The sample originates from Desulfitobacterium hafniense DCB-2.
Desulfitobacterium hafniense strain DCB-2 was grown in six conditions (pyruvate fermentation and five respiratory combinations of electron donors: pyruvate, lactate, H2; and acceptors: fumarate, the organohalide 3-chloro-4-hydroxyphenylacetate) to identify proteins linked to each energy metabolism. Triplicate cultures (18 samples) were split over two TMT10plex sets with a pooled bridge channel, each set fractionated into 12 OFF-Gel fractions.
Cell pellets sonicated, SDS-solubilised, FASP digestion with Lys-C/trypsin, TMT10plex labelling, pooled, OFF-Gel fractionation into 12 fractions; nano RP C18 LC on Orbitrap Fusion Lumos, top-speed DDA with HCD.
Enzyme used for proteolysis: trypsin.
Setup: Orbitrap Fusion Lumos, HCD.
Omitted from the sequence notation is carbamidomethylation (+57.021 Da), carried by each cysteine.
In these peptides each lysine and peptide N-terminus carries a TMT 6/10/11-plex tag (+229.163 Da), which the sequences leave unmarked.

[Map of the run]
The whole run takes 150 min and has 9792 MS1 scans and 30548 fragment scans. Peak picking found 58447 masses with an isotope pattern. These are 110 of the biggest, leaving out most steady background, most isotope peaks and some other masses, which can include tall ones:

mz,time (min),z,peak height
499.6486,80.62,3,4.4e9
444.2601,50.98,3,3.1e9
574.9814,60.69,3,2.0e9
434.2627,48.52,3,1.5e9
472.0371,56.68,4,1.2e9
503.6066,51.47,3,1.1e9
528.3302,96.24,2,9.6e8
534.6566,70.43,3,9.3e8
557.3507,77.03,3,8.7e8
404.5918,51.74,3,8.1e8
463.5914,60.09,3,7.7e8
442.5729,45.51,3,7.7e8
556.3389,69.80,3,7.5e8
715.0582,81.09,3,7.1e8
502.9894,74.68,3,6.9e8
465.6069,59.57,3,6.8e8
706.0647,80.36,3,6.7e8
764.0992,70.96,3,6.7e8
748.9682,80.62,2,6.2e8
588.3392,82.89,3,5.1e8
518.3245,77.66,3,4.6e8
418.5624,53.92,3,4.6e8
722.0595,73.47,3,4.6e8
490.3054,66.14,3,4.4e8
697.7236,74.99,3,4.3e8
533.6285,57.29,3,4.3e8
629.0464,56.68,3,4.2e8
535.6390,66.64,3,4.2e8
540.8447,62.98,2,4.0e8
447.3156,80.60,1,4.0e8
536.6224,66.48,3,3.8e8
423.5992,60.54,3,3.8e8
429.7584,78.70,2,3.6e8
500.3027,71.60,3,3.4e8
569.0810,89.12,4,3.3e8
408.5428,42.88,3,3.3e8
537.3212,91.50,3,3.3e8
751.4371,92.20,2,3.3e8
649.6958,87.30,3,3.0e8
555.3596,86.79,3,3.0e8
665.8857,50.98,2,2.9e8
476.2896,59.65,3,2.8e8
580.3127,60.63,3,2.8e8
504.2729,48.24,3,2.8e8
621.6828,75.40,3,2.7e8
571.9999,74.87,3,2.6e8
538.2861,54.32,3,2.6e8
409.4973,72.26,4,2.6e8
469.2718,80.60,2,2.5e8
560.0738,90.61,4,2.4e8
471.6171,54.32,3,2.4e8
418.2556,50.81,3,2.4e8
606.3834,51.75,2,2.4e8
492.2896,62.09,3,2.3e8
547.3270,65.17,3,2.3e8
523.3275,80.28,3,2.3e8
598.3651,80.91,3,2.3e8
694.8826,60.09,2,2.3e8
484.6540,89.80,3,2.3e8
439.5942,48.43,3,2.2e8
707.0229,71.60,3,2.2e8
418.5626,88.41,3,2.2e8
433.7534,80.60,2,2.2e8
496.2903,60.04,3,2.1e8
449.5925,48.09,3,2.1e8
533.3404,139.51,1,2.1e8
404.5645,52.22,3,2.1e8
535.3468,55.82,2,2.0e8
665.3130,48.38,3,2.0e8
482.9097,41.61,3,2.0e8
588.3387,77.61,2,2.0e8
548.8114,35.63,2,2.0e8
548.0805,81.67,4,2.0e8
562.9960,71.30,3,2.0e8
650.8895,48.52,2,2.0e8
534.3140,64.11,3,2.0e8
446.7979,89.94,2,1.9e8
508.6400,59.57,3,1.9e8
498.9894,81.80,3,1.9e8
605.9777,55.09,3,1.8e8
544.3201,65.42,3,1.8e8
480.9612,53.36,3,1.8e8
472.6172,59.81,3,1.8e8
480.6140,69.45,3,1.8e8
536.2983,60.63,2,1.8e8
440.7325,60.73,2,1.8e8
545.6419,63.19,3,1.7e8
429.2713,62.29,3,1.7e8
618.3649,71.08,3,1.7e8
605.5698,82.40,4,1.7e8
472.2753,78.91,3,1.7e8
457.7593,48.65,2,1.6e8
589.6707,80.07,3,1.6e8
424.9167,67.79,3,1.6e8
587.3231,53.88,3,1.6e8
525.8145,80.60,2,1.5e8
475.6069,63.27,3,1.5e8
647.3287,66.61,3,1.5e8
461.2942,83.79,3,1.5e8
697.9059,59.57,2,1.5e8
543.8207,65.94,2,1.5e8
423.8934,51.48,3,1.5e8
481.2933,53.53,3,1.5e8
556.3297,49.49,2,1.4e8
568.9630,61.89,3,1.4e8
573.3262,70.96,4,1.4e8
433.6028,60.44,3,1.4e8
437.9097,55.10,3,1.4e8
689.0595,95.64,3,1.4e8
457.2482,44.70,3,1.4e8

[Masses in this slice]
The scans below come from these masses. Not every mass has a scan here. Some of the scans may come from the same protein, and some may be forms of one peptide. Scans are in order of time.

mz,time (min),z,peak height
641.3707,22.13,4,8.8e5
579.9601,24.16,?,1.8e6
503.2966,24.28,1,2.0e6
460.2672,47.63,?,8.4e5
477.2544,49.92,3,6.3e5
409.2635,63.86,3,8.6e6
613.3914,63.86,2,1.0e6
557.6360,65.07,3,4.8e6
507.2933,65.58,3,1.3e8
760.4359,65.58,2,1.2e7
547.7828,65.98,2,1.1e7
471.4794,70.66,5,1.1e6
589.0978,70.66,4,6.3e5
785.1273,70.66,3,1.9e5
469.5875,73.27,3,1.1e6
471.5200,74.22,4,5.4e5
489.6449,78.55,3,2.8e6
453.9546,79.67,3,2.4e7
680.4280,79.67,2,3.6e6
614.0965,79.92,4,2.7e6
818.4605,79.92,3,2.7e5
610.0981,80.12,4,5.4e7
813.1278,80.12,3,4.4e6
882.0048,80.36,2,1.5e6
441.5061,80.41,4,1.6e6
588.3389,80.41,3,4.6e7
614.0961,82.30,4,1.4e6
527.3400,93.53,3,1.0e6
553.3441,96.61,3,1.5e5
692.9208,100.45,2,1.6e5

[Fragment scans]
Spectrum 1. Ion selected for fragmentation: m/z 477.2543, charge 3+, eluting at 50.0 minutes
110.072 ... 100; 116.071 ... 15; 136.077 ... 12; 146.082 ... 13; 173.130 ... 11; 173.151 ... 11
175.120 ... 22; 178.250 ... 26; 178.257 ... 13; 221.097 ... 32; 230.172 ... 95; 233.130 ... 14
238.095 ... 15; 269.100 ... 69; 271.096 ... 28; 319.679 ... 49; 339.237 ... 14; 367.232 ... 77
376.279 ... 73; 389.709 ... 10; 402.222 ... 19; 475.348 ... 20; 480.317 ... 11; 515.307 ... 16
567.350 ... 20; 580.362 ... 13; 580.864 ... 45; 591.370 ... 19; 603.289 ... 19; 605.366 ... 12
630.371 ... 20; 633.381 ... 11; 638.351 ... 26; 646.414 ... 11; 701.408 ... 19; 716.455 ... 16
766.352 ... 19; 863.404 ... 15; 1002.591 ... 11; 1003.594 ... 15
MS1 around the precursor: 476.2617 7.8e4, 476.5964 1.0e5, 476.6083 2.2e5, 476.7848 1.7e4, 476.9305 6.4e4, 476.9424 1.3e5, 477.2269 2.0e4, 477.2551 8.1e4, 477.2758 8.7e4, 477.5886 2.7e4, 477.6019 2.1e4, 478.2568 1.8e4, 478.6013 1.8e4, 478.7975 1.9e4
What each peak is: 110.072 = immonium H, 136.077 = immonium Y, 175.120 = y1, 230.172 = tag ion, 339.237 = a1, 367.232 = b1, 480.317 = b2, 567.350 = b3, 603.289 = y5, 766.352 = y6, 863.404 = y7
Best candidate: HISPYEQGNR 0.99
Protein: SsrA-binding protein (smpB, B8FXV6)

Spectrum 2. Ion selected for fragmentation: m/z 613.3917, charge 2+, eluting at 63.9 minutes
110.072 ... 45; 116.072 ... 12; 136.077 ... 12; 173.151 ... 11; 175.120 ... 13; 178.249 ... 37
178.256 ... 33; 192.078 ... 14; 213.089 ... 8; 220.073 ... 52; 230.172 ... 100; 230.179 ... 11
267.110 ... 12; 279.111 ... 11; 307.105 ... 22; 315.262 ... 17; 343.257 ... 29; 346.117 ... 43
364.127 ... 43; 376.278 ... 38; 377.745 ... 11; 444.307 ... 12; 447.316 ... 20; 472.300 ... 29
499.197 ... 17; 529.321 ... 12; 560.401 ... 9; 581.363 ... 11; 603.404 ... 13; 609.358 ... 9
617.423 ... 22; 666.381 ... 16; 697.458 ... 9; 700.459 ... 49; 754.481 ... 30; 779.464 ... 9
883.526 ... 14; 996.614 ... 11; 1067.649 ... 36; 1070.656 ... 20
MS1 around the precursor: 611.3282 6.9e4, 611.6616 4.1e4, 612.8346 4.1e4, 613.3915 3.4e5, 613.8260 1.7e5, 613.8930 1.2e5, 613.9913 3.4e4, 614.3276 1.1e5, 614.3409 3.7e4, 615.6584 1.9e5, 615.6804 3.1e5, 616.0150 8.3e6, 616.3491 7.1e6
What each peak is: 110.072 = immonium H, 230.172 = tag ion, 315.262 = a1, 343.257 = b1, 376.278 = y1, 377.745 = y5^2, 444.307 = a2, 447.316 = y2, 472.300 = b2, 560.401 = y3, 581.363 = a3, 609.358 = b3, 617.423 = y4, 666.381 = b4, 754.481 = y5, 779.464 = b5, 883.526 = y6
Best candidate: LQ(+0.98)HGLAK 0.99
Protein: Electron transfer flavoprotein alpha/beta-subunit (Dhaf_2775, B8FX80)

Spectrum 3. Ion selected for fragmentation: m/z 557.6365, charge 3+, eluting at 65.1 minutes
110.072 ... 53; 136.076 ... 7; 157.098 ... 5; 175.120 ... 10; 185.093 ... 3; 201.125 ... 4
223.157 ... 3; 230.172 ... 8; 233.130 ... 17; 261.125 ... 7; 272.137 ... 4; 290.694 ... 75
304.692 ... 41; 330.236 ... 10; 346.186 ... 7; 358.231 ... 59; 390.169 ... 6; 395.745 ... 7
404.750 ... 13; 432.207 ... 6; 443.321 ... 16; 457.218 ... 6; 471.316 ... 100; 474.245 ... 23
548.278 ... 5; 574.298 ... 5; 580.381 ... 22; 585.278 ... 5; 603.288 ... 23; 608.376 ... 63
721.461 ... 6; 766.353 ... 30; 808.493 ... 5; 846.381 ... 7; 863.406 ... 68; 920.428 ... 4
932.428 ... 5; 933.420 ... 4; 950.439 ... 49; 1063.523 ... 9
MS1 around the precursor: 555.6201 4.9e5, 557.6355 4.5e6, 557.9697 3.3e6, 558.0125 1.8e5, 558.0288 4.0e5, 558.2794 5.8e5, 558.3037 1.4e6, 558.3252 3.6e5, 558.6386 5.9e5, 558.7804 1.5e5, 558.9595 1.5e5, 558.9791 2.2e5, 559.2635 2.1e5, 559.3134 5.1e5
Relative to scan 1, this peptide measures about 241.15 Da heavier. Shared peaks include that scan's y1, y5, y6 and y7. Shifted by that mass: scan 1's b1 to 608.376 (b3 here), b2 to 721.461 (b4 here), b3 to 808.493 (b5 here).
What each peak is: 110.072 = immonium H, 136.076 = immonium Y, 157.098 = SP-CO internal, 175.120 = y1, 185.093 = SP internal, 201.125 = IS internal, 230.172 = tag ion, 233.130 = PY-CO internal, 261.125 = PY internal, 272.137 = y2-NH3, 304.692 = b3^2, 330.236 = a1, 346.186 = y3, 358.231 = b1, 390.169 = PYE internal, 395.745 = b5-H2O^2, 404.750 = b5^2, 432.207 = y7^2, 443.321 = a2, 457.218 = y4-NH3, 471.316 = b2, 474.245 = y4, 580.381 = a3, 585.278 = y5-H2O, 603.288 = y5, 608.376 = b3, 721.461 = b4, 766.353 = y6, 808.493 = b5, 846.381 = y7-NH3, 863.406 = y7, 932.428 = y8-H2O, 933.420 = y8-NH3, 950.439 = y8, 1063.523 = y9
Best candidate: QLHISPYEQGNR 0.99
Protein: SsrA-binding protein (smpB, B8FXV6)

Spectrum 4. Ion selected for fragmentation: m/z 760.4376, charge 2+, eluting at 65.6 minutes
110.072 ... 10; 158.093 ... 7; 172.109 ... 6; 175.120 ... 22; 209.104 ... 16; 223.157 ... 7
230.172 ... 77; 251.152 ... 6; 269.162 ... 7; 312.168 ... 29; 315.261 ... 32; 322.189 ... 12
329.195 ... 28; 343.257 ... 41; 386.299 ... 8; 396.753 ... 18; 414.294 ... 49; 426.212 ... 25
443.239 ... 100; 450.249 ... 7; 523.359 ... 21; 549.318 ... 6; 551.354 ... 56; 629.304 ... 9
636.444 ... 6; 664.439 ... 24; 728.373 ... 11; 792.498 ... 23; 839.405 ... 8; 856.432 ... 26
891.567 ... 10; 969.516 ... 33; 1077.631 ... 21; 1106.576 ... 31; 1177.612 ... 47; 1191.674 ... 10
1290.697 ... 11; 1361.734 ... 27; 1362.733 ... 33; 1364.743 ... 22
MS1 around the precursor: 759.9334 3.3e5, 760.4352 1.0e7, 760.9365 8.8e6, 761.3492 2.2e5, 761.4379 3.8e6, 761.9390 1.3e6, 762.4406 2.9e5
What each peak is: 110.072 = immonium H, 158.093 = y1-NH3, 175.120 = y1, 209.104 = AH internal, 223.157 = HI-CO internal, 230.172 = tag ion, 251.152 = HI internal, 312.168 = y3-NH3, 315.261 = a1, 322.189 = AHI internal, 329.195 = y3, 343.257 = b1, 386.299 = a2, 414.294 = b2, 426.212 = y4-NH3, 443.239 = y4, 450.249 = AHIQ internal, 523.359 = a3, 551.354 = b3, 629.304 = y6, 636.444 = a4, 664.439 = b4, 728.373 = y7, 792.498 = b5, 839.405 = y8-NH3, 856.432 = y8, 891.567 = b6, 969.516 = y9, 1077.631 = b8, 1106.576 = y10, 1177.612 = y11, 1191.674 = b9
Best candidate: IAHIQVADNPGR 0.99
Protein: Hydroxypyruvate isomerase (Dhaf_1174, B8G117)

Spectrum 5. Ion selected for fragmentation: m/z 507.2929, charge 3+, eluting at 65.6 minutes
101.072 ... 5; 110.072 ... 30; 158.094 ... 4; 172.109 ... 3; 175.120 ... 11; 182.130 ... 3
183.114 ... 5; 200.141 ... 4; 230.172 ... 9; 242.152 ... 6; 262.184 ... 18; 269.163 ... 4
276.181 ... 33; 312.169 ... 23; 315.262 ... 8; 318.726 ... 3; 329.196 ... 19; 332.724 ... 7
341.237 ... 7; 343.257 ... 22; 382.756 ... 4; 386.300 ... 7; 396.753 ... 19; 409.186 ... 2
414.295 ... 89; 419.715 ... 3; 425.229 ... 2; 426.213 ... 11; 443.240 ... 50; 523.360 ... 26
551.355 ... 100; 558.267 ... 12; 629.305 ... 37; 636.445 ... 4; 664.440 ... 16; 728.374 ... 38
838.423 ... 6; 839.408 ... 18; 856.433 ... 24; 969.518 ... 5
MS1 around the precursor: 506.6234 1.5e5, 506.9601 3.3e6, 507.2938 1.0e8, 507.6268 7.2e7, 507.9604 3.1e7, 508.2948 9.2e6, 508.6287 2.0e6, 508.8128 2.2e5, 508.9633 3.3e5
The same neutral mass as scan 4, in a different charge state and at about the same time. The peaks in common include scan 4's b4, y1, y3, y4, y6, y7, y8 and y9.
What each peak is: 101.072 = immonium Q, 110.072 = immonium H, 158.094 = y1-NH3, 175.120 = y1, 230.172 = tag ion, 242.152 = IQ internal, 276.181 = b3^2, 312.169 = y3-NH3, 315.262 = a1, 329.196 = y3, 332.724 = b4^2, 343.257 = b1, 386.300 = a2, 396.753 = b5^2, 414.295 = b2, 419.715 = y8-H2O^2, 425.229 = y4-H2O, 426.213 = y4-NH3, 443.240 = y4, 523.360 = a3, 551.355 = b3, 558.267 = y5, 629.305 = y6, 636.445 = a4, 664.440 = b4, 728.374 = y7, 838.423 = y8-H2O, 839.408 = y8-NH3, 856.433 = y8, 969.518 = y9
Best candidate: IAHIQVADNPGR 0.99
Protein: Hydroxypyruvate isomerase (Dhaf_1174, B8G117)

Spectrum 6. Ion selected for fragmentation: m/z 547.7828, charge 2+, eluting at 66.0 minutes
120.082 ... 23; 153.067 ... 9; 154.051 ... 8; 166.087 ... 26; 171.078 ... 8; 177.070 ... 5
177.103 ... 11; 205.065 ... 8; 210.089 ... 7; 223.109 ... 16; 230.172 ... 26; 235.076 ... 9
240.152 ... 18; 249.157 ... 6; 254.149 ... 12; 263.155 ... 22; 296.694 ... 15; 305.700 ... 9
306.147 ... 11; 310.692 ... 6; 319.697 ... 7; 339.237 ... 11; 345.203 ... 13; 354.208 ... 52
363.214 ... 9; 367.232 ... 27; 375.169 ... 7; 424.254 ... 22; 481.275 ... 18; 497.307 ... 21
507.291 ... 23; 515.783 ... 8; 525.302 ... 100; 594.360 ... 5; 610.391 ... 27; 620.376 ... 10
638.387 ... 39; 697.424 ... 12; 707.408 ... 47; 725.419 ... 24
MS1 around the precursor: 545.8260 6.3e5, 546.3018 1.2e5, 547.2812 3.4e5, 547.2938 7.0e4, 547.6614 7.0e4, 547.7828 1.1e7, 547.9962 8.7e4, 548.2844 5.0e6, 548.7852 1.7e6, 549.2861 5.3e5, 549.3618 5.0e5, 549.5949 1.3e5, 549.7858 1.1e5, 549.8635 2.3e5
What each peak is: 120.082 = immonium F, 166.087 = y1, 177.070 = M(+15.99)G-CO internal, 205.065 = M(+15.99)G internal, 223.109 = y2, 230.172 = tag ion, 235.076 = SM(+15.99) internal, 306.147 = y3-CH4SO, 310.692 = b4-H2O^2, 319.697 = b4^2, 339.237 = a1, 354.208 = b5-H2O^2, 363.214 = b5^2, 367.232 = b1, 424.254 = b2, 497.307 = a3, 507.291 = b3-H2O, 515.783 = precursor-CH4SO^2, 525.302 = b3, 610.391 = a4, 620.376 = b4-H2O, 638.387 = b4, 697.424 = a5, 707.408 = b5-H2O, 725.419 = b5
Best candidate: HGTLSM(+15.99)GF 0.99
Protein: Anaerobic ribonucleoside-triphosphate reductase (Dhaf_0351, B8G1P5)

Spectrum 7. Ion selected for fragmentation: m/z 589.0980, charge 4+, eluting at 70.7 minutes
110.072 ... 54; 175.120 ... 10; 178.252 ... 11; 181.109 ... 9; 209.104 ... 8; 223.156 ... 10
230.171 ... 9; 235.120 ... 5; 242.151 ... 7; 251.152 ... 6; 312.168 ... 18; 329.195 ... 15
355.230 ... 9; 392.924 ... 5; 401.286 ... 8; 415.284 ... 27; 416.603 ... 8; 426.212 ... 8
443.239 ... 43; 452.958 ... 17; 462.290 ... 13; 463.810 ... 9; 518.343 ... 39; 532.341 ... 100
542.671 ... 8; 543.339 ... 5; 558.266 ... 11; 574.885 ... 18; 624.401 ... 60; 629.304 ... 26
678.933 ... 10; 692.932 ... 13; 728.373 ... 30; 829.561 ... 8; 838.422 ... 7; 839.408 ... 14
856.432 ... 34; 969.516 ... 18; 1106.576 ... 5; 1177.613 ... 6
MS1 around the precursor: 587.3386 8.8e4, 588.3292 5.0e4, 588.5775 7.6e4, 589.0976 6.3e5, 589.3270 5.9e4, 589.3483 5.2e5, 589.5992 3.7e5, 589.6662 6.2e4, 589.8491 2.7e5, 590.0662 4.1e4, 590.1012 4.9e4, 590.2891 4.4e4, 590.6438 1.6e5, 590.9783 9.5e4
Compared with scan 4, this peptide measures about 833.50 Da heavier. The peaks in common include that scan's y3, y4, y6, y7, y8, y9, y10 and y11.
What each peak is: 110.072 = immonium H, 175.120 = y1, 181.109 = AH-CO internal, 209.104 = AH internal, 223.156 = HI-CO internal, 230.171 = tag ion, 235.120 = PH internal, 242.151 = IQ internal, 251.152 = HI internal, 312.168 = y3-NH3, 329.195 = y3, 355.230 = b5^3, 392.924 = b6^3, 415.284 = b3^2, 416.603 = b7^3, 426.212 = y4-NH3, 443.239 = y4, 462.290 = b8^3, 463.810 = b4^2, 532.341 = b5^2, 542.671 = b10^3, 558.266 = y5, 624.401 = b7^2, 629.304 = y6, 692.932 = b8^2, 728.373 = y7, 829.561 = b3, 838.422 = y8-H2O, 839.408 = y8-NH3, 856.432 = y8, 969.516 = y9, 1106.576 = y10, 1177.613 = y11
Best candidate: EKLPHIAHIQVADNPGR 0.99
Protein: Hydroxypyruvate isomerase (Dhaf_1174, B8G117)

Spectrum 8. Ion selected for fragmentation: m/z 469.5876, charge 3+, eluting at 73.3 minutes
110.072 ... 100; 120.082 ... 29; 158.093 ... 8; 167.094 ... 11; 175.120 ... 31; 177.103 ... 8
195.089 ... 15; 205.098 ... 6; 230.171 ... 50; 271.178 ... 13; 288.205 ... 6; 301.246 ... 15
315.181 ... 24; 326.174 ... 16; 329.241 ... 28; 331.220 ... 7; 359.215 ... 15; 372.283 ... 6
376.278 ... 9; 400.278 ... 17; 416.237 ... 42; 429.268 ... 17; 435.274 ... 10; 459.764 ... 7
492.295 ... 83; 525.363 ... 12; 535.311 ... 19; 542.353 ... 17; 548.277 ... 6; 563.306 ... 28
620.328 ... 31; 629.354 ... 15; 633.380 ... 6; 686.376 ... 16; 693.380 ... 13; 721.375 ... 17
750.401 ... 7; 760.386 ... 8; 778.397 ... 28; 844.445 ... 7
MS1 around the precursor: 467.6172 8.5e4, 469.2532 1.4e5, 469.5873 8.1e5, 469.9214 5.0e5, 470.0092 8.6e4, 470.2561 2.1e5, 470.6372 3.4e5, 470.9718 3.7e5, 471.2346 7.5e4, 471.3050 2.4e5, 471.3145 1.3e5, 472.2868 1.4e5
What each peak is: 110.072 = immonium H, 120.082 = immonium F, 158.093 = y1-NH3, 167.094 = GH-CO internal, 175.120 = y1, 177.103 = GF-CO internal, 195.089 = GH internal, 205.098 = GF internal, 230.171 = tag ion, 271.178 = y2-NH3, 288.205 = y2, 315.181 = y5^2, 331.220 = a1, 359.215 = b1, 416.237 = b2, 435.274 = y3, 492.295 = y4, 535.311 = a3, 563.306 = b3, 620.328 = b4, 629.354 = y5, 686.376 = y6, 693.380 = a5, 721.375 = b5, 750.401 = a6, 760.386 = b6-H2O, 778.397 = b6, 844.445 = y8
Best candidate: EGFGTGHGFLR 0.99
Protein: Anaerobic ribonucleoside-triphosphate reductase (Dhaf_0351, B8G1P5)

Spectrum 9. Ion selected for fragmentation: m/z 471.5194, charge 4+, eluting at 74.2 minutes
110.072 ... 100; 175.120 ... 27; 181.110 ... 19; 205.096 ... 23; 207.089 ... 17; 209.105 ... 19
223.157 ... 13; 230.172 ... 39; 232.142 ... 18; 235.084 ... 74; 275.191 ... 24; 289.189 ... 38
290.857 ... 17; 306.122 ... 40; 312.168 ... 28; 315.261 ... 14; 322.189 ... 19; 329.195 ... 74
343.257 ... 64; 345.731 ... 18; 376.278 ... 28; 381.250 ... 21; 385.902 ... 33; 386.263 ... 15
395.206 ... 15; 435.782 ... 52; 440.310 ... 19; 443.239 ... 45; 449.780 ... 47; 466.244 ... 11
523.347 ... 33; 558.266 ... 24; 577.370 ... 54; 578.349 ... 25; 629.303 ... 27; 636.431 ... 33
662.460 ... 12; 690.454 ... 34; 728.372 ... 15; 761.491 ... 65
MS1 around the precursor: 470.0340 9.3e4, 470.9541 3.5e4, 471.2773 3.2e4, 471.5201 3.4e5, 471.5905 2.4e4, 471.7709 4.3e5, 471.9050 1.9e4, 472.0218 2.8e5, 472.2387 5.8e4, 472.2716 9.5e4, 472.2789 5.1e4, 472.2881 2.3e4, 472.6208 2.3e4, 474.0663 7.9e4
What each peak is: none
Best candidate: unidentified

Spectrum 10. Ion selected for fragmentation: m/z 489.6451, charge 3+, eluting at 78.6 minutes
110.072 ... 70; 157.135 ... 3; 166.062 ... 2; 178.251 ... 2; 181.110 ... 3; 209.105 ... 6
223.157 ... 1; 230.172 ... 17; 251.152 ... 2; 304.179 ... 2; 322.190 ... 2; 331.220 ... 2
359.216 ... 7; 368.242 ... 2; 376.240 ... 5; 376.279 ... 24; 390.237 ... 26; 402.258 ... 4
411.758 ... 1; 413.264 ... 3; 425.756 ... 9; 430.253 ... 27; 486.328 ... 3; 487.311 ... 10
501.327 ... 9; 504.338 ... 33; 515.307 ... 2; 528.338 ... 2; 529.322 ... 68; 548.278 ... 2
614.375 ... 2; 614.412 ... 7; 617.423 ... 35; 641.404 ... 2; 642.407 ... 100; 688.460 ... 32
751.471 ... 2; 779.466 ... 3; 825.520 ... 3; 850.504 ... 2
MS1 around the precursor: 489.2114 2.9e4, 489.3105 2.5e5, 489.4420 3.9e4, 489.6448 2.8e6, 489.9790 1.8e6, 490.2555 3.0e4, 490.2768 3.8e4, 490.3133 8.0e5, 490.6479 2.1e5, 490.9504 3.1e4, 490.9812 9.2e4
What each peak is: 110.072 = immonium H, 181.110 = HA-CO internal, 209.105 = HA internal, 223.157 = LH-CO internal, 230.172 = tag ion, 251.152 = LH internal, 322.190 = LHA internal, 331.220 = a1, 359.216 = b1, 376.279 = y1, 390.237 = b5^2, 402.258 = a2, 413.264 = y5^2, 425.756 = b6^2, 430.253 = b2, 486.328 = y2-H2O, 487.311 = y2-NH3, 501.327 = a3, 504.338 = y2, 529.322 = b3, 614.412 = a4, 617.423 = y3, 642.407 = b4, 688.460 = y4, 751.471 = a5, 779.466 = b5, 825.520 = y5, 850.504 = b6
Best candidate: EAVLHALQK 0.99
Protein: Pyruvate phosphate dikinase PEP/pyruvate-binding (Dhaf_1117, B8FZV3)

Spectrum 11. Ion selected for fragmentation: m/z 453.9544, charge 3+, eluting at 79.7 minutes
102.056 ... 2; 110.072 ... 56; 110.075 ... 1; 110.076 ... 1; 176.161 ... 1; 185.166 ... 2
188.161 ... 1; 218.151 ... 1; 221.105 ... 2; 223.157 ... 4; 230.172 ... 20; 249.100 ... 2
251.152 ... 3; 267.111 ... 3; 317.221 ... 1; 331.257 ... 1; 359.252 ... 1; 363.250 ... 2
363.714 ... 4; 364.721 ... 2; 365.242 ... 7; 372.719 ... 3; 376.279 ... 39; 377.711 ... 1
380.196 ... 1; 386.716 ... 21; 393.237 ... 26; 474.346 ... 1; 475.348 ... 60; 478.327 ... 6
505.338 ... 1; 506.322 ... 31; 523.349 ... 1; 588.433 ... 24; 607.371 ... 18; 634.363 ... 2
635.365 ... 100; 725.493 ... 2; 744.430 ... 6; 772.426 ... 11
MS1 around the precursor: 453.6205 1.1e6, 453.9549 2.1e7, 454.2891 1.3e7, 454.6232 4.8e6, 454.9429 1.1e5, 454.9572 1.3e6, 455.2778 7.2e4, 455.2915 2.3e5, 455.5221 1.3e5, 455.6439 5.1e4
What each peak is: 102.056 = immonium E, 110.072 = immonium H, 223.157 = HL-CO internal, 230.172 = tag ion, 249.100 = EH-H2O internal, 251.152 = HL internal, 267.111 = EH internal, 359.252 = y1-NH3, 363.250 = y4^2, 365.242 = a1, 376.279 = y1, 377.711 = b4-H2O^2, 380.196 = LEH internal, 386.716 = b4^2, 393.237 = b1, 475.348 = y2, 478.327 = a2, 506.322 = b2, 588.433 = y3, 607.371 = a3, 635.365 = b3, 725.493 = y4, 744.430 = a4, 772.426 = b4
Best candidate: YLEHLVK 0.99
Protein: Transcriptional regulatory protein (Dhaf_1239, B8G181)

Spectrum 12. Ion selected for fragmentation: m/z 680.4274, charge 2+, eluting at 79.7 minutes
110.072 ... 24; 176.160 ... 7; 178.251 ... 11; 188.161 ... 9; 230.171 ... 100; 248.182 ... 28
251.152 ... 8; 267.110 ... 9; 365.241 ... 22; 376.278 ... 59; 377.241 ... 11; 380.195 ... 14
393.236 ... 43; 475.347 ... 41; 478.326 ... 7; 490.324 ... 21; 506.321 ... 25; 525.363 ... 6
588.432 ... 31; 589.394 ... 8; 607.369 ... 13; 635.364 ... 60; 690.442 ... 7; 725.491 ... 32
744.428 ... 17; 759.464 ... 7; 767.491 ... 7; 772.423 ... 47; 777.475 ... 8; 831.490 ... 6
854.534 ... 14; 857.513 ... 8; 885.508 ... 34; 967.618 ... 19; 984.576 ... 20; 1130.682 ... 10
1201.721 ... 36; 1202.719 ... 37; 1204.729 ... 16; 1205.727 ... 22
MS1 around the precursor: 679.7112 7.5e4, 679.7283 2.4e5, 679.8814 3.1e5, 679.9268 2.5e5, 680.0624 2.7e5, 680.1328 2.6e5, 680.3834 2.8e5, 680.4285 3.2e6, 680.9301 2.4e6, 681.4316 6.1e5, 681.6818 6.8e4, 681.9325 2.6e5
Same neutral mass as scan 11, in a different charge state and at about the same time. Recurring here: scan 11's b1, b2, b3, b4, y1, y2, y3 and y4.
What each peak is: 110.072 = immonium H, 230.171 = tag ion, 251.152 = HL internal, 267.110 = EH internal, 365.241 = a1, 376.278 = y1, 380.195 = LEH internal, 393.236 = b1, 475.347 = y2, 478.326 = a2, 506.321 = b2, 588.432 = y3, 607.369 = a3, 635.364 = b3, 725.491 = y4, 744.428 = a4, 772.423 = b4, 854.534 = y5, 857.513 = a5, 885.508 = b5, 967.618 = y6, 984.576 = b6
Best candidate: YLEHLVK 0.99
Protein: Transcriptional regulatory protein (Dhaf_1239, B8G181)

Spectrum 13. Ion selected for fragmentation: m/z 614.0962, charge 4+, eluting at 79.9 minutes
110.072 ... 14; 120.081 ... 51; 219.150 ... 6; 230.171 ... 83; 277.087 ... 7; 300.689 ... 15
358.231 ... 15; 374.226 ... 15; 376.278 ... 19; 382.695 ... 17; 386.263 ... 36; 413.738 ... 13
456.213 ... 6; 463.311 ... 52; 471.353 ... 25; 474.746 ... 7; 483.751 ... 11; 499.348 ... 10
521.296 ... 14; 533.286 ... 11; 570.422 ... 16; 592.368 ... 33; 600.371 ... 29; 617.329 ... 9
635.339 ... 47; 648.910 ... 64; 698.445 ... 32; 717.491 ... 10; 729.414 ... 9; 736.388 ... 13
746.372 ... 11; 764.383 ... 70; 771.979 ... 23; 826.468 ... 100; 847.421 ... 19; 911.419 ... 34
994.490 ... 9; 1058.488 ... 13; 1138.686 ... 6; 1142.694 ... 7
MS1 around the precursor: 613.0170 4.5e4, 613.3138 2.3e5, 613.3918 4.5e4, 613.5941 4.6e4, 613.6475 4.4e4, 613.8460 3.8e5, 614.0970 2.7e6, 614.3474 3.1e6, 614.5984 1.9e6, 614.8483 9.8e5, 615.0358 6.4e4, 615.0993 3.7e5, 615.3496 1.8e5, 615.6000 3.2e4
What each peak is: 110.072 = immonium H, 120.081 = immonium F, 230.171 = tag ion, 300.689 = y3^2, 358.231 = b1, 376.278 = y1, 413.738 = y5^2, 463.311 = y2, 471.353 = LK internal, 570.422 = VLK internal, 592.368 = y6^2, 600.371 = y3, 648.910 = y7^2, 698.445 = y8^2, 717.491 = FVLK internal, 729.414 = y4, 771.979 = y9^2, 826.468 = y5, 911.419 = b5, 1058.488 = b6
Best candidate: QFNEM(+31.99)FVLKPEHSK 0.85
Protein: Anaerobic ribonucleoside-triphosphate reductase (Dhaf_0351, B8G1P5)

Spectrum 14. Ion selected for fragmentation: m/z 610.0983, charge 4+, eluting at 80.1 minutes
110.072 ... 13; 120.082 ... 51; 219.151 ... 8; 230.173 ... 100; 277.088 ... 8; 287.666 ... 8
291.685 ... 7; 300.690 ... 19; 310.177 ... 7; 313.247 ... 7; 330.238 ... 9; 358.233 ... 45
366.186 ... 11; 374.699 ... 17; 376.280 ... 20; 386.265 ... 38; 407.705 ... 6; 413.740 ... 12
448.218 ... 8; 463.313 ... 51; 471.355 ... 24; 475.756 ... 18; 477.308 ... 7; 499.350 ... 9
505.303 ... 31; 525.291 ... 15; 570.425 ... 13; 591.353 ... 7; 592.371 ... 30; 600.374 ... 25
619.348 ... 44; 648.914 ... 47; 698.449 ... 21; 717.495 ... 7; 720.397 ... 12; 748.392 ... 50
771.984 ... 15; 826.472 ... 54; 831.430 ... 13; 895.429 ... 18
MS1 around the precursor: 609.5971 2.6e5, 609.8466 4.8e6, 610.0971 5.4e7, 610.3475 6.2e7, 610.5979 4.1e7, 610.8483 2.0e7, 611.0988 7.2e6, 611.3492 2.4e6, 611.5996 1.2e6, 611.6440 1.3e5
Against scan 13, this peptide measures about 15.99 Da lighter. Shared peaks include that scan's y3, y3^2, y5, y5^2, y6^2, y7^2, y8^2 and y9^2. Moved by the same mass: that scan's b5 to 895.429.
What each peak is: 110.072 = immonium H, 120.082 = immonium F, 230.173 = tag ion, 277.088 = EM(+15.99) internal, 291.685 = y3-H2O^2, 300.690 = y3^2, 330.238 = a1, 358.233 = b1, 376.280 = y1, 413.740 = y5^2, 463.313 = y2, 471.355 = LK internal, 477.308 = a2, 505.303 = b2, 570.425 = VLK internal, 591.353 = a3, 592.371 = y6^2, 600.374 = y3, 619.348 = b3, 648.914 = y7^2, 698.449 = y8^2, 717.495 = FVLK internal, 720.397 = a4, 748.392 = b4, 771.984 = y9^2, 826.472 = y5, 831.430 = b5-CH4SO, 895.429 = b5
Best candidate: QFNEM(+15.99)FVLKPEHSK 0.99
Protein: Anaerobic ribonucleoside-triphosphate reductase (Dhaf_0351, B8G1P5)

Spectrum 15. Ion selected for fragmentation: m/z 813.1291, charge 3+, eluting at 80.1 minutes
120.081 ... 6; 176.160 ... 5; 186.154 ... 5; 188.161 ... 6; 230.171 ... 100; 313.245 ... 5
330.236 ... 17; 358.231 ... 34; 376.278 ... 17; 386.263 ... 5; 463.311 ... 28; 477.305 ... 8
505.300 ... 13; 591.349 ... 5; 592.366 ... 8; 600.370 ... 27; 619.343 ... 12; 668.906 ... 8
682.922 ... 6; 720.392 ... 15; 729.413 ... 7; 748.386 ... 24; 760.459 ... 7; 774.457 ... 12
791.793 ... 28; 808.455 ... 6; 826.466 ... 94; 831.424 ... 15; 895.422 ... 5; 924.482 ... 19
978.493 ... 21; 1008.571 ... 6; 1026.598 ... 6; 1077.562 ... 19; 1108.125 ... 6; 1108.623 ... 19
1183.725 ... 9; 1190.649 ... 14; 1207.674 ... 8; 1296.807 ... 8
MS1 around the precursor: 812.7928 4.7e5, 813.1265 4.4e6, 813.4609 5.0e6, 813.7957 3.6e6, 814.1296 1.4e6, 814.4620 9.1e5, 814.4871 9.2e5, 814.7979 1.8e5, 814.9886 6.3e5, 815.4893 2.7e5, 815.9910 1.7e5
Same neutral mass as scan 14, at another charge and at about the same time. Recurring here: scan 14's b3, b4, b5, y1, y2, y3, y5 and y6^2.
What each peak is: 120.081 = immonium F, 230.171 = tag ion, 330.236 = a1, 358.231 = b1, 376.278 = y1, 463.311 = y2, 477.305 = a2, 505.300 = b2, 591.349 = a3, 592.366 = y6^2, 600.370 = y3, 619.343 = b3, 720.392 = a4, 729.413 = y4, 748.386 = b4, 791.793 = precursor-CH4SO^3, 808.455 = y5-H2O, 826.466 = y5, 831.424 = b5-CH4SO, 895.422 = b5, 978.493 = b6-CH4SO, 1077.562 = b7-CH4SO, 1183.725 = y6, 1190.649 = b8-CH4SO, 1296.807 = y7
Best candidate: QFNEM(+15.99)FVLKPEHSK 0.99
Protein: Anaerobic ribonucleoside-triphosphate reductase (Dhaf_0351, B8G1P5)

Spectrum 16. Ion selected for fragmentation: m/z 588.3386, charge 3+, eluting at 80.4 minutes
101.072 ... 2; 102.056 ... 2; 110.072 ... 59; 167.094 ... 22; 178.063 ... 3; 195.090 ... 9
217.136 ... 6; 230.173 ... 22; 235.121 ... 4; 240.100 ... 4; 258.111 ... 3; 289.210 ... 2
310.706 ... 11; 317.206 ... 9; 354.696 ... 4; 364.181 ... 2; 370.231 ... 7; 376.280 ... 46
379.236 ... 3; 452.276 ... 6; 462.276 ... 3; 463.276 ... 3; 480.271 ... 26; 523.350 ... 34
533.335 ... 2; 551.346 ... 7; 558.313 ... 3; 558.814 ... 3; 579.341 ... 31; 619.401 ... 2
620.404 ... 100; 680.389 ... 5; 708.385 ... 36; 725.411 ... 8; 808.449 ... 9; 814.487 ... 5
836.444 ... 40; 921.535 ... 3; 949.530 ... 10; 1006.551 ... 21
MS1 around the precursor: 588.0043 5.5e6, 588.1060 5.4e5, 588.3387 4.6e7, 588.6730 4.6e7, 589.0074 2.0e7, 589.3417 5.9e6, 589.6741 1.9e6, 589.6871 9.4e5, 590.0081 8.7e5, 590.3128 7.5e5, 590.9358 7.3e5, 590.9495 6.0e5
What each peak is: 101.072 = immonium Q, 102.056 = immonium E, 110.072 = immonium H, 167.094 = GH-CO internal, 195.090 = GH internal, 230.173 = tag ion, 235.121 = HP internal, 240.100 = EQ-H2O internal, 258.111 = EQ internal, 289.210 = a1, 310.706 = y3^2, 317.206 = b1, 376.280 = y1, 379.236 = y4^2, 452.276 = a2, 480.271 = b2, 523.350 = y2, 551.346 = a3, 579.341 = b3, 620.404 = y3, 680.389 = a4, 708.385 = b4, 808.449 = a5, 814.487 = y5, 836.444 = b5, 921.535 = a6, 949.530 = b6, 1006.551 = b7
Best candidate: SYVEQIGHPFK 0.99
Protein: Transcriptional regulatory protein (Dhaf_1239, B8G181)

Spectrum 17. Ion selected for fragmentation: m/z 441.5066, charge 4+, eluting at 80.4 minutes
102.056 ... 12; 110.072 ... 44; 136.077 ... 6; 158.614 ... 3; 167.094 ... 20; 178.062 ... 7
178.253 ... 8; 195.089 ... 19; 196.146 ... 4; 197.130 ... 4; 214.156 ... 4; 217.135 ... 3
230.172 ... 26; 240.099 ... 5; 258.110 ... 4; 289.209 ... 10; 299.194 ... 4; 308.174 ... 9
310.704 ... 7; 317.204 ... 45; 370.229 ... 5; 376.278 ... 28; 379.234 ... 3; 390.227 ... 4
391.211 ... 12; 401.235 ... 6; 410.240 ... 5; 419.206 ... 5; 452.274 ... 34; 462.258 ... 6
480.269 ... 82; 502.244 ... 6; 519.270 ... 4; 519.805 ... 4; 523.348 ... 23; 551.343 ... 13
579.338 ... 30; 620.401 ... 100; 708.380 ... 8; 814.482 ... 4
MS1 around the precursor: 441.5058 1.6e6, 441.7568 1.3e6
The same neutral mass as scan 16, in a different charge state and at about the same time. The peaks in common include scan 16's b3, b4, y1, y2, y3, y3^2, y4^2 and y5.
What each peak is: 102.056 = immonium E, 110.072 = immonium H, 136.077 = immonium Y, 167.094 = GH-CO internal, 195.089 = GH internal, 230.172 = tag ion, 240.099 = EQ-H2O internal, 258.110 = EQ internal, 289.209 = a1, 308.174 = IGH internal, 310.704 = y3^2, 317.204 = b1, 376.278 = y1, 379.234 = y4^2, 452.274 = a2, 462.258 = b2-H2O, 480.269 = b2, 519.805 = y7-NH3^2, 523.348 = y2, 551.343 = a3, 579.338 = b3, 620.401 = y3, 708.380 = b4, 814.482 = y5
Best candidate: SYVEQIGHPFK 0.99
Protein: Transcriptional regulatory protein (Dhaf_1239, B8G181)

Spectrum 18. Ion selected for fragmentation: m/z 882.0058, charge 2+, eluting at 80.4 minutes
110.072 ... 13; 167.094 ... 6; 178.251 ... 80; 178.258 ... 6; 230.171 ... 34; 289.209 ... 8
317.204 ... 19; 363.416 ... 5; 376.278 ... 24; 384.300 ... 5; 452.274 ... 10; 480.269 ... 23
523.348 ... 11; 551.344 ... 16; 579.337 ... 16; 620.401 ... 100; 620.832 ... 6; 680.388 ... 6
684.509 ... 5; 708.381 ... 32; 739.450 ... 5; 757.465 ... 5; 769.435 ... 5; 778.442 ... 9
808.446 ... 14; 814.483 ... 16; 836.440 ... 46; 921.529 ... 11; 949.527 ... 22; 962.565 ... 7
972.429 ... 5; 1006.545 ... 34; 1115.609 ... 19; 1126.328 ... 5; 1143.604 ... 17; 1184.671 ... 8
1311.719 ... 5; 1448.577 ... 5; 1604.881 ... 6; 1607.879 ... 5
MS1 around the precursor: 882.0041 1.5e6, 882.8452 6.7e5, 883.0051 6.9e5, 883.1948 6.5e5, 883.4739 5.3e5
Same neutral mass as scan 17, in a different charge state and at about the same time. Shared peaks include that scan's b1, b2, b3, b4, y1, y2, y3 and y5.
What each peak is: 110.072 = immonium H, 230.171 = tag ion, 289.209 = a1, 317.204 = b1, 376.278 = y1, 452.274 = a2, 480.269 = b2, 523.348 = y2, 551.344 = a3, 579.337 = b3, 620.401 = y3, 620.832 = b9^2, 680.388 = a4, 708.381 = b4, 739.450 = y4-H2O, 757.465 = y4, 808.446 = a5, 814.483 = y5, 836.440 = b5, 921.529 = a6, 949.527 = b6, 1006.545 = b7, 1115.609 = a8, 1143.604 = b8, 1184.671 = y8
Best candidate: SYVEQIGHPFK 0.99
Protein: Transcriptional regulatory protein (Dhaf_1239, B8G181)

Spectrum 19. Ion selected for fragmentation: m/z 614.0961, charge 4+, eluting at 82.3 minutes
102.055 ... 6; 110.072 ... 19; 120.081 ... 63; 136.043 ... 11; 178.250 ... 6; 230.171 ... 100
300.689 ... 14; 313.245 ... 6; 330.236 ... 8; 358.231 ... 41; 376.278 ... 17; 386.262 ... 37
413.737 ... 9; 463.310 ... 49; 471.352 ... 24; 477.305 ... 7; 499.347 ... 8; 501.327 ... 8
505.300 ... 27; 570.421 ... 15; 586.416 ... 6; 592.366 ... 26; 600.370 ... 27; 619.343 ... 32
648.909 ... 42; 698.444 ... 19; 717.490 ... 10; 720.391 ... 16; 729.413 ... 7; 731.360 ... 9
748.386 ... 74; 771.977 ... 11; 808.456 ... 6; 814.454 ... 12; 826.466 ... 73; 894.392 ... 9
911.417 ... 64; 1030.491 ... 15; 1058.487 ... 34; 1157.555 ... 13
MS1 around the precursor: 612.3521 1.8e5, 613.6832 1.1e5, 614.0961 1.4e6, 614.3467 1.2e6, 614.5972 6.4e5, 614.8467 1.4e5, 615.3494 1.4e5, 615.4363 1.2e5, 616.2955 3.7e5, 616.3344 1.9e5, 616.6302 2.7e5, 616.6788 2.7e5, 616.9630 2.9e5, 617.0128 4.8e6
The same precursor as scan 13, but 2 min later. The peaks in common include that scan's y3^2, y4, y5, y5^2, y6^2, y7^2, y8^2 and y9^2.
What each peak is: 102.055 = immonium E, 110.072 = immonium H, 120.081 = immonium F, 230.171 = tag ion, 300.689 = y3^2, 330.236 = a1, 358.231 = b1, 376.278 = y1, 413.737 = y5^2, 463.310 = y2, 471.352 = LK internal, 477.305 = a2, 505.300 = b2, 570.421 = VLK internal, 592.366 = y6^2, 600.370 = y3, 619.343 = b3, 648.909 = y7^2, 698.444 = y8^2, 717.490 = FVLK internal, 720.391 = a4, 729.413 = y4, 731.360 = b4-NH3, 748.386 = b4, 771.977 = y9^2, 808.456 = y5-H2O, 814.454 = b9^2, 826.466 = y5, 894.392 = b5-NH3, 911.417 = b5, 1030.491 = a6, 1058.487 = b6, 1157.555 = b7
Best candidate: QFNEM(+31.99)FVLKPEHSK 0.90
Protein: Anaerobic ribonucleoside-triphosphate reductase (Dhaf_0351, B8G1P5)

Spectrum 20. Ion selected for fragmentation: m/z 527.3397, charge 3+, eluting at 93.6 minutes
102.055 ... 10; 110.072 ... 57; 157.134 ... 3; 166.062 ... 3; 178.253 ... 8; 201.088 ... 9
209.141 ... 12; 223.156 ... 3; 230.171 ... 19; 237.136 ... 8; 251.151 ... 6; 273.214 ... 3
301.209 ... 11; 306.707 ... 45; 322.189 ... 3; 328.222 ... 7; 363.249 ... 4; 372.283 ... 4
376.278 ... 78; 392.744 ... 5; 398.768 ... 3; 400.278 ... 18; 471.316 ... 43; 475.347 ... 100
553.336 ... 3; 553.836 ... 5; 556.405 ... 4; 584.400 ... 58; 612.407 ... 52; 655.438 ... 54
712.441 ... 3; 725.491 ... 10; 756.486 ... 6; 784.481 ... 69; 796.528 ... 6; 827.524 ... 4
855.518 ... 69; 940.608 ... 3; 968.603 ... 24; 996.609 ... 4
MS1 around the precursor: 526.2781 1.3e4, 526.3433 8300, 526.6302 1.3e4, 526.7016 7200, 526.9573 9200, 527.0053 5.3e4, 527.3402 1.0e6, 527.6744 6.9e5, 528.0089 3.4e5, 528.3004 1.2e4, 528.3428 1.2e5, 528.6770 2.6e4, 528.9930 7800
What each peak is: 110.072 = immonium H, 201.088 = AQ(+0.98) internal, 209.141 = HV-CO internal, 223.156 = LH-CO internal, 230.171 = tag ion, 237.136 = HV internal, 251.151 = LH internal, 273.214 = a1, 301.209 = b1, 306.707 = y3^2, 322.189 = ALH internal, 363.249 = y4^2, 372.283 = a2, 376.278 = y1, 398.768 = y5^2, 400.278 = b2, 471.316 = b3, 475.347 = y2, 553.336 = b9^2, 556.405 = a4, 584.400 = b4, 612.407 = y3, 655.438 = b5, 725.491 = y4, 756.486 = a6, 784.481 = b6, 796.528 = y5, 827.524 = a7, 855.518 = b7, 940.608 = a8, 968.603 = b8, 996.609 = y7
Best candidate: AVALAQ(+0.98)ALHVK 0.99
Protein: Hydroxypyruvate isomerase (Dhaf_1174, B8G117)

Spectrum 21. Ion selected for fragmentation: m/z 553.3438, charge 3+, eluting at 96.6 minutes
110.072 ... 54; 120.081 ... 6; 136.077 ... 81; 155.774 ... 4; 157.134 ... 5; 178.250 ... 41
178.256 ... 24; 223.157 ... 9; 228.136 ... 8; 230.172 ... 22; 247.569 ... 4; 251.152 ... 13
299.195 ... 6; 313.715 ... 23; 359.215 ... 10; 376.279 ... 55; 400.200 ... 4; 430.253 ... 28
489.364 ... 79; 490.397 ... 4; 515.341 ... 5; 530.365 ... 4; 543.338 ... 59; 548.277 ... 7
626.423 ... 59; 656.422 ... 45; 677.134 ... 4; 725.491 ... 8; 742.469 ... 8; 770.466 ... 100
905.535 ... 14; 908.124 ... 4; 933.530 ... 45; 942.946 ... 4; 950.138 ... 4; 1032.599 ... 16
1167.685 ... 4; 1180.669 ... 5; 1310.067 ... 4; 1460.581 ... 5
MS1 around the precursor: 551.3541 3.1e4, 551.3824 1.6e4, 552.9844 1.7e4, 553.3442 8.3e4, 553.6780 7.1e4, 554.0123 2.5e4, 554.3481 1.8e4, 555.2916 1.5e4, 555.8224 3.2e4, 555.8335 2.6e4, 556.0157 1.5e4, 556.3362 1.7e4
What each peak is: 110.072 = immonium H, 136.077 = immonium Y, 223.157 = HL-CO internal, 228.136 = LN internal, 230.172 = tag ion, 251.152 = HL internal, 313.715 = y3^2, 359.215 = b1, 376.279 = y1, 400.200 = YVH internal, 430.253 = b2, 489.364 = y2, 515.341 = a3, 543.338 = b3, 626.423 = y3, 656.422 = b4, 725.491 = y4, 742.469 = a5, 770.466 = b5, 905.535 = a6, 933.530 = b6, 1032.599 = b7
Best candidate: Q(+0.98)ALLNYVHLK 0.99
Protein: Transcriptional regulatory protein (Dhaf_1239, B8G181)

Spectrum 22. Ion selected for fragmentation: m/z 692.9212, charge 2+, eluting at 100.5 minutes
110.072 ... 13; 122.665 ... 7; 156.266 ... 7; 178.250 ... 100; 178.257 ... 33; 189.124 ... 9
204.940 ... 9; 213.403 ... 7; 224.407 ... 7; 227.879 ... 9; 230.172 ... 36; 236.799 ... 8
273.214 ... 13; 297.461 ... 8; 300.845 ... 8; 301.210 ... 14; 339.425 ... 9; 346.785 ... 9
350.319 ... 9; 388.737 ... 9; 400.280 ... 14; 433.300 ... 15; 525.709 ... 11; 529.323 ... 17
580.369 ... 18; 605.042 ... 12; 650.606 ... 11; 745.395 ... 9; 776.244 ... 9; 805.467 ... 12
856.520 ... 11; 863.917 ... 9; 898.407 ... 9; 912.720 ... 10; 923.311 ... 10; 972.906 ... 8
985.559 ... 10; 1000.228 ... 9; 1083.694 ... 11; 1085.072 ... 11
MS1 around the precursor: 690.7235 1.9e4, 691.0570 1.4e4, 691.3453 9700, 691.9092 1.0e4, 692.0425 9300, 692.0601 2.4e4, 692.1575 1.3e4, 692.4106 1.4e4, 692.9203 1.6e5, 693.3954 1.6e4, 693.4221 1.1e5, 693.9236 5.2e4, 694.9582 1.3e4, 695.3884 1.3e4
What each peak is: 230.172 = tag ion, 273.214 = a1, 301.210 = b1, 400.280 = b2, 433.300 = y2, 529.323 = b3, 580.369 = y3, 805.467 = b5, 856.520 = y5, 985.559 = y6
Best candidate: AVEYLFGK 0.99
Protein: Amino acid carrier protein (Dhaf_4884, B8G0E2)

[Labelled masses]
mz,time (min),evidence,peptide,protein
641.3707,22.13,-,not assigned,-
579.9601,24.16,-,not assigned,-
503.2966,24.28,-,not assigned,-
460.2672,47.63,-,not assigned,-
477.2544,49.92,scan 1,HISPYEQGNR,smpB
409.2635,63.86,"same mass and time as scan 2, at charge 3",LQ(+0.98)HGLAK,Electron transfer flavoprotein alpha/beta-subunit (B8FX80)
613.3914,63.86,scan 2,LQ(+0.98)HGLAK,Electron transfer flavoprotein alpha/beta-subunit (B8FX80)
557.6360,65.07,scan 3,QLHISPYEQGNR,smpB
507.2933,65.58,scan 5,IAHIQVADNPGR,Hydroxypyruvate isomerase (B8G117)
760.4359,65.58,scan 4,IAHIQVADNPGR,Hydroxypyruvate isomerase (B8G117)
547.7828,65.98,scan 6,HGTLSM(+15.99)GF,Anaerobic ribonucleoside-triphosphate reductase (B8G1P5)
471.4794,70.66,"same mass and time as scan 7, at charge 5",EKLPHIAHIQVADNPGR,Hydroxypyruvate isomerase (B8G117)
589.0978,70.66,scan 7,EKLPHIAHIQVADNPGR,Hydroxypyruvate isomerase (B8G117)
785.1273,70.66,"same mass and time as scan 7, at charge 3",EKLPHIAHIQVADNPGR,Hydroxypyruvate isomerase (B8G117)
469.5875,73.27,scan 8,EGFGTGHGFLR,Anaerobic ribonucleoside-triphosphate reductase (B8G1P5)
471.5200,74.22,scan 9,not assigned,-
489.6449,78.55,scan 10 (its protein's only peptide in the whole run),EAVLHALQK,Pyruvate phosphate dikinase PEP/pyruvate-binding (B8FZV3) (rests on one peptide)
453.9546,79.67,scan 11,YLEHLVK,Transcriptional regulatory protein (B8G181)
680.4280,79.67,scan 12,YLEHLVK,Transcriptional regulatory protein (B8G181)
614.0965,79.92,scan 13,QFNEM(+31.99)FVLKPEHSK,Anaerobic ribonucleoside-triphosphate reductase (B8G1P5)
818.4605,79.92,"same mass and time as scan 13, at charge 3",QFNEM(+31.99)FVLKPEHSK,Anaerobic ribonucleoside-triphosphate reductase (B8G1P5)
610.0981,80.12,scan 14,QFNEM(+15.99)FVLKPEHSK,Anaerobic ribonucleoside-triphosphate reductase (B8G1P5)
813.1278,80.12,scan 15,QFNEM(+15.99)FVLKPEHSK,Anaerobic ribonucleoside-triphosphate reductase (B8G1P5)
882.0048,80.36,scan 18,SYVEQIGHPFK,Transcriptional regulatory protein (B8G181)
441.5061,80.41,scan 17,SYVEQIGHPFK,Transcriptional regulatory protein (B8G181)
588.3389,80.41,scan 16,SYVEQIGHPFK,Transcriptional regulatory protein (B8G181)
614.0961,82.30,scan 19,QFNEM(+31.99)FVLKPEHSK,Anaerobic ribonucleoside-triphosphate reductase (B8G1P5)
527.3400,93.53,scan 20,AVALAQ(+0.98)ALHVK,Hydroxypyruvate isomerase (B8G117)
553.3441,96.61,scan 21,Q(+0.98)ALLNYVHLK,Transcriptional regulatory protein (B8G181)
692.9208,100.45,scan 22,AVEYLFGK,Amino acid carrier protein (B8G0E2)

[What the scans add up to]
- Scans 1 and 3: 2 peptides of SsrA-binding protein (smpB, B8FXV6). These scans cover residues 62-73 of its 156 residues.
- Scans 4, 5, 7 and 20: 3 peptides of Hydroxypyruvate isomerase (Dhaf_1174, B8G117). These scans cover residues 94-104 and 199-215 of its 262 residues.
- Scans 6, 8, 13, 14, 15 and 19: 3 peptides of Anaerobic ribonucleoside-triphosphate reductase (Dhaf_0351, B8G1P5). These scans cover residues 144-157, 189-199 and 558-565 of its 789 residues.
- Scans 11, 12, 16, 17, 18 and 21: 3 peptides of Transcriptional regulatory protein (Dhaf_1239, B8G181). These scans cover residues 21-31, 116-125 and 197-203 of its 225 residues.